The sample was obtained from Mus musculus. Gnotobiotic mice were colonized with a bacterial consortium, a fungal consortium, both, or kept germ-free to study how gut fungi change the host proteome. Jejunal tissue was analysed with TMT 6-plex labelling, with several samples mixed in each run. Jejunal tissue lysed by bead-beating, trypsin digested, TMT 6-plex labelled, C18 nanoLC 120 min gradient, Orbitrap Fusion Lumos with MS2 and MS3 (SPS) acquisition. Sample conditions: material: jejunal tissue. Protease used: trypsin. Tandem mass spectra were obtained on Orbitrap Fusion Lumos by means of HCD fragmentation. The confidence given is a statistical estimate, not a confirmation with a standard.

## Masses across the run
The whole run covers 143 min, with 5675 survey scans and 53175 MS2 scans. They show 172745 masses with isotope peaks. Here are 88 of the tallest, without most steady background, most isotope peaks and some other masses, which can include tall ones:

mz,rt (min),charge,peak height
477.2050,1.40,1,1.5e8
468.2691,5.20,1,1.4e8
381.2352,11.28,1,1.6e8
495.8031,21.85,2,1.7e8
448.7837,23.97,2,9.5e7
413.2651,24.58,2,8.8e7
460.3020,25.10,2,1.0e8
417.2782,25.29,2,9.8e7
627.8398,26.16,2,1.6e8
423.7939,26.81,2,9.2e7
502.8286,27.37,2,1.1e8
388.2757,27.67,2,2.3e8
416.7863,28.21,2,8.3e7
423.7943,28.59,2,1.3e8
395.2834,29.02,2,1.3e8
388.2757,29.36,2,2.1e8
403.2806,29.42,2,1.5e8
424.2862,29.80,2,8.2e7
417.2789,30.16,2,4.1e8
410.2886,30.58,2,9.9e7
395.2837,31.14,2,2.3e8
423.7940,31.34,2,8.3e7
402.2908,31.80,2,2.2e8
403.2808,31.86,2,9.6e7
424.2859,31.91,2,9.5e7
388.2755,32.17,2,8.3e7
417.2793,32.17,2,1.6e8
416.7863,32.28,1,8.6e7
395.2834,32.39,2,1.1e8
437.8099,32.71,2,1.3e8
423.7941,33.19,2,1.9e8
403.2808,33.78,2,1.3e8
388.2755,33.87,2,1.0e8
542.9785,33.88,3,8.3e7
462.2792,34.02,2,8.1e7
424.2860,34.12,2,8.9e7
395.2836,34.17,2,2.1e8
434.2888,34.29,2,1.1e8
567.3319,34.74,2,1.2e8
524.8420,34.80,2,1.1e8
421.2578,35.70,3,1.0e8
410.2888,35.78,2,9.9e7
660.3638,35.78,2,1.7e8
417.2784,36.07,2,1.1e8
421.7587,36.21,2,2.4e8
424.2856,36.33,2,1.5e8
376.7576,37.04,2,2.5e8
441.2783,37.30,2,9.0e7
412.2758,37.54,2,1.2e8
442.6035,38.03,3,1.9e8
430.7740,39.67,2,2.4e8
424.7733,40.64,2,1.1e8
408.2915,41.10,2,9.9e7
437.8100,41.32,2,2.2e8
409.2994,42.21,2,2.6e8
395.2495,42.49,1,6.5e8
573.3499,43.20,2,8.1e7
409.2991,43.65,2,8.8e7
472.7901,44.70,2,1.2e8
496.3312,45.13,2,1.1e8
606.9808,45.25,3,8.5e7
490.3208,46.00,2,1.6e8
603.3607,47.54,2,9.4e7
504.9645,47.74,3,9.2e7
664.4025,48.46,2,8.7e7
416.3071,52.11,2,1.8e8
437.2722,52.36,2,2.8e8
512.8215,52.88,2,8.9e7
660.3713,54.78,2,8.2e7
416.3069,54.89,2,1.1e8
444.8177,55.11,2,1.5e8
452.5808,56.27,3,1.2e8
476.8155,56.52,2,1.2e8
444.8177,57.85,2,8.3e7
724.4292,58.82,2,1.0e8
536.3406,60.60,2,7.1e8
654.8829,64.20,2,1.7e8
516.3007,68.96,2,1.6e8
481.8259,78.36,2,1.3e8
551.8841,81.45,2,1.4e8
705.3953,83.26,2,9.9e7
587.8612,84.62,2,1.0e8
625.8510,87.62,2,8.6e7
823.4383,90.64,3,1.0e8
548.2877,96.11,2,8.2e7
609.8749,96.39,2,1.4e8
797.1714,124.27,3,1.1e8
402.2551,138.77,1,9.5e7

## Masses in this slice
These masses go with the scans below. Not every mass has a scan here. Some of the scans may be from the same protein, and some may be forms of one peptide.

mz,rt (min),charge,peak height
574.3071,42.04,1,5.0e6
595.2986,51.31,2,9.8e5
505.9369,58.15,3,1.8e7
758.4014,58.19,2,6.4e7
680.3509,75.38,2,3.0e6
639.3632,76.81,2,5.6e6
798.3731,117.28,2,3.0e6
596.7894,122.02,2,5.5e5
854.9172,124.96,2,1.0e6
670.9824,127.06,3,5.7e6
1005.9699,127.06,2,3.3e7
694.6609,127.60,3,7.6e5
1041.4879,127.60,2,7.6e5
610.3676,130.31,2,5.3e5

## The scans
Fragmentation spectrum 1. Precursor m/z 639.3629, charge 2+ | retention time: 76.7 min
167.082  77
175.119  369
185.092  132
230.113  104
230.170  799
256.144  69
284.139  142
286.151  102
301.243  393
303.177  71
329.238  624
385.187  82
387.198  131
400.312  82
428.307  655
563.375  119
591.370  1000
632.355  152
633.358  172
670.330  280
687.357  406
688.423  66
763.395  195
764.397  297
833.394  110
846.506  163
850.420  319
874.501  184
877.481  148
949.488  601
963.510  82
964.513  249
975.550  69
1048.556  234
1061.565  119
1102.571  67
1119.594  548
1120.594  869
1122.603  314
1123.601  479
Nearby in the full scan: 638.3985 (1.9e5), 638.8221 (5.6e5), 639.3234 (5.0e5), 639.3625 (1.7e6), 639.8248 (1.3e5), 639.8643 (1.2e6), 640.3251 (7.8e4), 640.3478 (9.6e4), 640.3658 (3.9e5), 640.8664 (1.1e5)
Match: [+229.1629]-VVYPWTQR - 99%
Source protein: Beta-globin (Hbb-bs, A8DUK4) (or a close relative)
Matched peaks: 175.119 = y1 | 303.177 = y2 | 687.357 = y5 | 850.420 = y6 | 949.488 = y7 | 329.238 = b1 | 428.307 = b2 | 591.370 = b3 | 688.423 = b4 | 874.501 = b5 | 975.550 = b6 | 286.151 = y2-NH3 | 387.198 = y3-NH3 | 670.330 = y5-NH3 | 833.394 = y6-NH3 | 301.243 = a1 | 400.312 = a2 | 563.375 = a3 | 846.506 = a5 | 230.113 = internal-TQ | 256.144 = internal-PW-CO | 284.139 = internal-PW | 385.187 = internal-PWT | 230.170 = tag ion

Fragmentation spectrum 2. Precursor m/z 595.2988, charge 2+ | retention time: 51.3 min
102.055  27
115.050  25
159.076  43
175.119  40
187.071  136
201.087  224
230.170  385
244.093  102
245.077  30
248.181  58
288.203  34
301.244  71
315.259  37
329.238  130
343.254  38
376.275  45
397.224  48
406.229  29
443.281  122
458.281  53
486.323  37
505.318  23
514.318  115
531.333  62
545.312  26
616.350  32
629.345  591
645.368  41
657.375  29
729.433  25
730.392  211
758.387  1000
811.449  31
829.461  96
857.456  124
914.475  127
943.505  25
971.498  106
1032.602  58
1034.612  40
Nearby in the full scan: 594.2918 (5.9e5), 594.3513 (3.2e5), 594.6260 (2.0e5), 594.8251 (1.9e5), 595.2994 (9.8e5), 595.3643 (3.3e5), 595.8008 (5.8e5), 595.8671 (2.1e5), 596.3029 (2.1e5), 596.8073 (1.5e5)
Match: [+229.1629]-VNADEVGGEA - 99%
Source protein: Beta-globin (Hbb-bs, A8DUK4)
Matched peaks: 329.238 = b1 | 443.281 = b2 | 514.318 = b3 | 629.345 = b4 | 758.387 = b5 | 857.456 = b6 | 914.475 = b7 | 971.498 = b8 | 201.087 = y2-H2O | 301.244 = a1 | 486.323 = a3 | 730.392 = a5 | 829.461 = a6 | 943.505 = a8 | 115.050 = internal-GG | 159.076 = internal-AD-CO | 187.071 = internal-AD | 244.093 = internal-GGE | 245.077 = internal-DE | 102.055 = Imm-E | 230.170 = tag ion

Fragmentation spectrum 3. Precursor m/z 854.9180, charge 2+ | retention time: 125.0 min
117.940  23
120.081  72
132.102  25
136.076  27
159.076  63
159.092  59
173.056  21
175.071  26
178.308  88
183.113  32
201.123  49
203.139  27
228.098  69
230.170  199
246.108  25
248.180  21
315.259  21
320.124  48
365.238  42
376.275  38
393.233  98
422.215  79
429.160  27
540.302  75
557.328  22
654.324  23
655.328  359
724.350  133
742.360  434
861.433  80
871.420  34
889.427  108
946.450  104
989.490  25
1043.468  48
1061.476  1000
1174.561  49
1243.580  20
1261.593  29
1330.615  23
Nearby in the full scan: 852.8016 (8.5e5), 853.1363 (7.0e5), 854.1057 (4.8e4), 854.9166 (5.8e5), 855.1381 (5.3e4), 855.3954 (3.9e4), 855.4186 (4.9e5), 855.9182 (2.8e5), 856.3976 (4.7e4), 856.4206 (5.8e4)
Match: [+229.1629]-YFDSFGDLSSASAI - 99%
Source protein: Beta-globin (Hbb-bs, A8DUK4) (or a close relative)
Matched peaks: 132.102 = y1 | 203.139 = y2 | 393.233 = b1 | 540.302 = b2 | 655.328 = b3 | 742.360 = b4 | 889.427 = b5 | 946.450 = b6 | 1061.476 = b7 | 1174.561 = b8 | 1261.593 = b9 | 724.350 = b4-H2O | 871.420 = b5-H2O | 1043.468 = b7-H2O | 1243.580 = b9-H2O | 1330.615 = b10-H2O | 365.238 = a1 | 861.433 = a5 | 159.076 = internal-SA | 173.056 = internal-GD | 175.071 = internal-SS | 183.113 = internal-LS-H2O | 201.123 = internal-LS | 228.098 = internal-SSA-H2O | 246.108 = internal-SSA | 320.124 = internal-FGD | 120.081 = Imm-F | 136.076 = Imm-Y | 230.170 = tag ion

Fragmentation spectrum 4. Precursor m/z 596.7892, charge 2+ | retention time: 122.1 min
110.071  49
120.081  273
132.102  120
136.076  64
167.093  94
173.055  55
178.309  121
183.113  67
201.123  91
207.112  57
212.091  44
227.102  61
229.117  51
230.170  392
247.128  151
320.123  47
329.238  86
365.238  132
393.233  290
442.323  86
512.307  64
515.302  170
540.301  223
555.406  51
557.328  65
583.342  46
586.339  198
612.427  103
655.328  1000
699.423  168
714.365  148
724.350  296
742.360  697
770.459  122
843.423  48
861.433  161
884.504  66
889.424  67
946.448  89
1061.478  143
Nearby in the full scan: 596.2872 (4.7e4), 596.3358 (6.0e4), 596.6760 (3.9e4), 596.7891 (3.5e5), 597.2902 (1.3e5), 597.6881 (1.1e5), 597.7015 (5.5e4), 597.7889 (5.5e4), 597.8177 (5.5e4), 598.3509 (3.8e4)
Against scan 3, the neutral mass is about 516.26 Da lighter. The peaks in common include that scan's b1, b2, b3, b4, b5, b6, b7 and y1.
Match: [+229.1629]-YFDSFGDL - 99%
Source protein: Beta-globin (Hbb-bs, A8DUK4) (or a close relative)
Matched peaks: 132.102 = y1 | 247.128 = y2 | 393.233 = b1 | 540.301 = b2 | 655.328 = b3 | 742.360 = b4 | 889.424 = b5 | 946.448 = b6 | 1061.478 = b7 | 229.117 = y2-H2O | 724.350 = b4-H2O | 365.238 = a1 | 512.307 = a2 | 714.365 = a4 | 861.433 = a5 | 173.055 = internal-GD | 320.123 = internal-FGD | 120.081 = Imm-F | 136.076 = Imm-Y | 230.170 = tag ion

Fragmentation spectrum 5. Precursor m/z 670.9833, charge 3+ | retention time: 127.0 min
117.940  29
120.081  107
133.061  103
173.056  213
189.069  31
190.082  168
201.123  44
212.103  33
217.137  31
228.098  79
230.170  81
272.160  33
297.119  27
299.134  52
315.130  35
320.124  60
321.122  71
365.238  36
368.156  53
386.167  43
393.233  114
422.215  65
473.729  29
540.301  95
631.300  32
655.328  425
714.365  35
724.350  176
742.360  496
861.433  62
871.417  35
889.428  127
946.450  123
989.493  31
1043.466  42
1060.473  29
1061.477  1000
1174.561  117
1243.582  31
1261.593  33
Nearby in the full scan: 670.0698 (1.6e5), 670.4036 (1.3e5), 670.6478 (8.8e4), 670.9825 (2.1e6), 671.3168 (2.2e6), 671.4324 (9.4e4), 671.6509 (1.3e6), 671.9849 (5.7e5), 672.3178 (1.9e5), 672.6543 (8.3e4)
Against scan 3, this peptide measures about 302.11 Da heavier. The peaks in common include that scan's b2, b3, b4, b5, b6, b7, b8 and b9.
Match: [+229.1629]-YFDSFGDLSSASAIMGN - 99%
Source protein: Beta-globin (Hbb-bs, A8DUK4) (or a close relative)
Matched peaks: 133.061 = y1 | 190.082 = y2 | 321.122 = y3 | 393.233 = b1 | 540.301 = b2 | 655.328 = b3 | 742.360 = b4 | 889.428 = b5 | 946.450 = b6 | 1061.477 = b7 | 1174.561 = b8 | 1261.593 = b9 | 173.056 = y2-NH3 | 724.350 = b4-H2O | 871.417 = b5-H2O | 1043.466 = b7-H2O | 1243.582 = b9-H2O | 365.238 = a1 | 714.365 = a4 | 861.433 = a5 | 189.069 = internal-MG | 201.123 = internal-LS | 272.160 = internal-SAI | 320.124 = internal-FGD | 120.081 = Imm-F | 230.170 = tag ion

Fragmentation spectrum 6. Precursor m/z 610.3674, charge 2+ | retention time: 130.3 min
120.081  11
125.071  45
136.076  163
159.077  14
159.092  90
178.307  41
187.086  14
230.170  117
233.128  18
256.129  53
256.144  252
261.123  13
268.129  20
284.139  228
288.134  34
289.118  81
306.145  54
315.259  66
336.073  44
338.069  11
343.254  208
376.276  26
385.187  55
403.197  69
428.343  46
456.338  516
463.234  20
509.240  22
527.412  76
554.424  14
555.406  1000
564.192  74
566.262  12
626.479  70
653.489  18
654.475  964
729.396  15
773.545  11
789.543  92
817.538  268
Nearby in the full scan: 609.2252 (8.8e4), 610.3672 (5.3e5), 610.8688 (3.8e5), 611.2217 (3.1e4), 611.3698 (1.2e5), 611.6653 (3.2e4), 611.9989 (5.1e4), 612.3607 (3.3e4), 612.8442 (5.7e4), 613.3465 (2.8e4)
Match: [+229.1629]-LLVVYPWT - 99%
Source protein: Beta-globin (Hbb-bs, A8DUK4) (or a close relative)
Matched peaks: 306.145 = y2 | 403.197 = y3 | 566.262 = y4 | 343.254 = b1 | 456.338 = b2 | 555.406 = b3 | 654.475 = b4 | 817.538 = b5 | 288.134 = y2-H2O | 385.187 = y3-H2O | 315.259 = a1 | 428.343 = a2 | 527.412 = a3 | 626.479 = a4 | 789.543 = a5 | 233.128 = internal-YP-CO | 256.144 = internal-PW-CO | 261.123 = internal-YP | 284.139 = internal-PW | 136.076 = Imm-Y | 159.092 = Imm-W | 230.170 = tag ion

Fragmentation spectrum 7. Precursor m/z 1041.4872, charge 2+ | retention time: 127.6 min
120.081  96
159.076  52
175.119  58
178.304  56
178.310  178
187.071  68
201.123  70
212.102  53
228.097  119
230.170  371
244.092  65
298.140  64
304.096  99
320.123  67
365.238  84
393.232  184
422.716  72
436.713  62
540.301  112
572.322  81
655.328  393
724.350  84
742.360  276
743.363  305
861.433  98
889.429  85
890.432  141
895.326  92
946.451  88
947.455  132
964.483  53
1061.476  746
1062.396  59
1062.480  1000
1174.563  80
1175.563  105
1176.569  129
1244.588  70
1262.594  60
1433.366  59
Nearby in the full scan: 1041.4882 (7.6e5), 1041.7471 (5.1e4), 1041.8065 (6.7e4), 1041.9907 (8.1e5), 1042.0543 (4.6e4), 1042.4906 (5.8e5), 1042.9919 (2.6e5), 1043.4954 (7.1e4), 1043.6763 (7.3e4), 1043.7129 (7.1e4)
Against scan 5, this peptide measures about 71.03 Da heavier. Shared peaks include that scan's b1, b2, b3, b4, b5, b6, b7 and b8.
Match: [+229.1629]-YFDSFGDLSSASAIMGNA - 90%
Source protein: Beta-globin (Hbb-bs, A8DUK4)
Matched peaks: 393.232 = b1 | 540.301 = b2 | 655.328 = b3 | 742.360 = b4 | 889.429 = b5 | 946.451 = b6 | 1061.476 = b7 | 1174.563 = b8 | 187.071 = y2-NH3 | 244.092 = y3-NH3 | 724.350 = b4-H2O | 365.238 = a1 | 861.433 = a5 | 320.123 = internal-FGD | 120.081 = Imm-F | 230.170 = tag ion | 1175.563 = b8+i | 1176.569 = b8+2i

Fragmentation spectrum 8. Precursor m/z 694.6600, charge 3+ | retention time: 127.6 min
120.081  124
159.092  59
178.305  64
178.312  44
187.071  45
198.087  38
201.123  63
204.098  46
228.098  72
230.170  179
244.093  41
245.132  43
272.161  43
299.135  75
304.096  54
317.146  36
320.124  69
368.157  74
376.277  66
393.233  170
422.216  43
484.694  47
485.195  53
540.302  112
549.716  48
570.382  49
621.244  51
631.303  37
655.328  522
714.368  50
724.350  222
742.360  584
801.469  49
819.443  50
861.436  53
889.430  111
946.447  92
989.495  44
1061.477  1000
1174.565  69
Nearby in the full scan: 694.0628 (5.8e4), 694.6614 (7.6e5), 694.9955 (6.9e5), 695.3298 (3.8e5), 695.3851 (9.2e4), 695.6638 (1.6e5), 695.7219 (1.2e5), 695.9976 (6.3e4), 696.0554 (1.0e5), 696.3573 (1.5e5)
Same neutral mass as scan 7, in a different charge state and at about the same time. The peaks in common include that scan's b1, b2, b3, b4, b5, b6, b7 and b8.
Match: [+229.1629]-YFDSFGDLSSASAIMGNA - 99%
Source protein: Beta-globin (Hbb-bs, A8DUK4)
Matched peaks: 204.098 = y2 | 393.233 = b1 | 540.302 = b2 | 655.328 = b3 | 742.360 = b4 | 889.430 = b5 | 946.447 = b6 | 1061.477 = b7 | 1174.565 = b8 | 187.071 = y2-NH3 | 244.093 = y3-NH3 | 724.350 = b4-H2O | 714.368 = a4 | 861.436 = a5 | 201.123 = internal-LS | 245.132 = internal-IM | 272.161 = internal-SAI | 317.146 = internal-SASA | 320.124 = internal-FGD | 120.081 = Imm-F | 230.170 = tag ion

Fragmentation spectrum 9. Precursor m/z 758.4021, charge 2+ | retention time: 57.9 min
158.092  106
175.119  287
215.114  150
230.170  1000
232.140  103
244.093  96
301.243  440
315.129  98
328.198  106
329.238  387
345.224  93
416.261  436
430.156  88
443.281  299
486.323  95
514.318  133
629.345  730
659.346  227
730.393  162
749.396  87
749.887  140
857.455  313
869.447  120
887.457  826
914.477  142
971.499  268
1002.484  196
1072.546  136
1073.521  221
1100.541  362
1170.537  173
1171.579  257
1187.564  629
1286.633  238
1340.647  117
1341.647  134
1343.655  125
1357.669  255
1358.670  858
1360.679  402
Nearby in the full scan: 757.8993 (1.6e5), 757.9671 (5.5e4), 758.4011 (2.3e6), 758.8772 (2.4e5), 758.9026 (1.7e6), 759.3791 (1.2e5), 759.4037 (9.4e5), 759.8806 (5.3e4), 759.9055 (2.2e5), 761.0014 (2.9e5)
Compared with scan 2, this peptide measures about 326.21 Da heavier. Recurring here: that scan's b1, b2, b3, b4, b6, b7 and b8.
Match: [+229.1629]-VNADEVGGEALGR - 99%
Source protein: Beta-globin (Hbb-bs, A8DUK4)
Matched peaks: 175.119 = y1 | 232.140 = y2 | 345.224 = y3 | 416.261 = y4 | 659.346 = y7 | 887.457 = y9 | 1002.484 = y10 | 1073.521 = y11 | 1187.564 = y12 | 329.238 = b1 | 443.281 = b2 | 514.318 = b3 | 629.345 = b4 | 857.455 = b6 | 914.477 = b7 | 971.499 = b8 | 1100.541 = b9 | 1171.579 = b10 | 158.092 = y1-NH3 | 215.114 = y2-NH3 | 328.198 = y3-NH3 | 869.447 = y9-H2O | 1170.537 = y12-NH3 | 301.243 = a1 | 486.323 = a3 | 1072.546 = a9 | 749.396 = parent-H2O²⁺ | 749.887 = parent-NH3²⁺ | 244.093 = internal-GGE | 315.129 = internal-GGEA | 430.156 = internal-NADE | 230.170 = tag ion

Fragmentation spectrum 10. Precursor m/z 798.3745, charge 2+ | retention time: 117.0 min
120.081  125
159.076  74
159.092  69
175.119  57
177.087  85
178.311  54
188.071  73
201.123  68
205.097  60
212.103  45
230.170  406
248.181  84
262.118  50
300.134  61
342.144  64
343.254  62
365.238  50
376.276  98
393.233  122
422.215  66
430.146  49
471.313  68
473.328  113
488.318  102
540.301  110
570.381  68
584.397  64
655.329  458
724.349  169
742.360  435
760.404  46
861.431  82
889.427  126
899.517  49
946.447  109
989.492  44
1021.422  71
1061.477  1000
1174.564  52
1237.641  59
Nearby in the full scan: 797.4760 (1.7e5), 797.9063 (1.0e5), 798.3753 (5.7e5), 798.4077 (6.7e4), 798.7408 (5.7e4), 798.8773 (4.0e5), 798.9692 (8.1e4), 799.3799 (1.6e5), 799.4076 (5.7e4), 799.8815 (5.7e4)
Against scan 3, this peptide measures about 113.09 Da lighter. Recurring here: that scan's b1, b2, b3, b4, b5, b6, b7 and b8.
Match: [+229.1629]-YFDSFGDLSSASA - 99%
Source protein: Beta-globin (Hbb-bs, A8DUK4) (or a close relative)
Matched peaks: 177.087 = y2 | 393.233 = b1 | 540.301 = b2 | 655.329 = b3 | 742.360 = b4 | 889.427 = b5 | 946.447 = b6 | 1061.477 = b7 | 1174.564 = b8 | 159.076 = y2-H2O | 724.349 = b4-H2O | 365.238 = a1 | 861.431 = a5 | 201.123 = internal-LS | 205.097 = internal-FG | 120.081 = Imm-F | 230.170 = tag ion

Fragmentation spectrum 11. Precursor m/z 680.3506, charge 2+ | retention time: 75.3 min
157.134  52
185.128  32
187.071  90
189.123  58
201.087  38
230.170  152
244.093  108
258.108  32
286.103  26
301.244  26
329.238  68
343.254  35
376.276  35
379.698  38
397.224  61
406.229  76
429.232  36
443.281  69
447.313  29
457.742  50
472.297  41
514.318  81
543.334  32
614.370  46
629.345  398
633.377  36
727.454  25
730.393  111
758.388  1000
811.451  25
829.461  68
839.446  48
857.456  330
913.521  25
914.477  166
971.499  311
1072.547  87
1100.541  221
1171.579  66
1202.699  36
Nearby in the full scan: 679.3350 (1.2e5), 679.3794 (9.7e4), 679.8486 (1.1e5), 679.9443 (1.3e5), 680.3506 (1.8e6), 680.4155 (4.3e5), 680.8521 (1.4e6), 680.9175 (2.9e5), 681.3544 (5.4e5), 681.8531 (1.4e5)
Compared with scan 9, this peptide measures about 156.10 Da lighter. Shared peaks include scan 9's b2, b3, b4, b6, b7, b8, b9 and b10. Shifted by that mass: that scan's y3 to 189.123 (y2 here).
Match: [+229.1629]-VNADEVGGEALG - 99%
Source protein: Beta-globin (Hbb-bs, A8DUK4)
Matched peaks: 189.123 = y2 | 329.238 = b1 | 443.281 = b2 | 514.318 = b3 | 629.345 = b4 | 758.388 = b5 | 857.456 = b6 | 914.477 = b7 | 971.499 = b8 | 1100.541 = b9 | 1171.579 = b10 | 839.446 = b6-H2O | 301.244 = a1 | 730.393 = a5 | 829.461 = a6 | 1072.547 = a9 | 157.134 = internal-AL-CO | 185.128 = internal-AL | 187.071 = internal-AD | 201.087 = internal-EA | 244.093 = internal-GGE | 258.108 = internal-GEA | 230.170 = tag ion

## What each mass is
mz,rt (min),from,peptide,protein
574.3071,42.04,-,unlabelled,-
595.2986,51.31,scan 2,[+229.1629]-VNADEVGGEA,Hbb-bs
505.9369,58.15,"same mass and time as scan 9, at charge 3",[+229.1629]-VNADEVGGEALGR,Hbb-bs
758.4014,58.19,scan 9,[+229.1629]-VNADEVGGEALGR,Hbb-bs
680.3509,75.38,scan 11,[+229.1629]-VNADEVGGEALG,Hbb-bs
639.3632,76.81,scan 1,[+229.1629]-VVYPWTQR,Hbb-bs (or a close relative)
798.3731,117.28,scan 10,[+229.1629]-YFDSFGDLSSASA,Hbb-bs (or a close relative)
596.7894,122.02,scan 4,[+229.1629]-YFDSFGDL,Hbb-bs (or a close relative)
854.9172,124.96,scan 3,[+229.1629]-YFDSFGDLSSASAI,Hbb-bs (or a close relative)
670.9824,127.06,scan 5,[+229.1629]-YFDSFGDLSSASAIMGN,Hbb-bs (or a close relative)
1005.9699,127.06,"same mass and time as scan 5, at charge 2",[+229.1629]-YFDSFGDLSSASAIMGN,Hbb-bs (or a close relative)
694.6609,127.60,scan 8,[+229.1629]-YFDSFGDLSSASAIMGNA,Hbb-bs
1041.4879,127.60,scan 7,[+229.1629]-YFDSFGDLSSASAIMGNA,Hbb-bs
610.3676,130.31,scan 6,[+229.1629]-LLVVYPWT,Hbb-bs (or a close relative)

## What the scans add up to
- Scans 1, 2, 3, 4, 5, 6, 7, 8, 9, 10 and 11: 10 peptides of Beta-globin (Hbb-bs, A8DUK4). These scans cover residues 19-59 of its 147 residues. 6 of the peptides could also come from a close relative.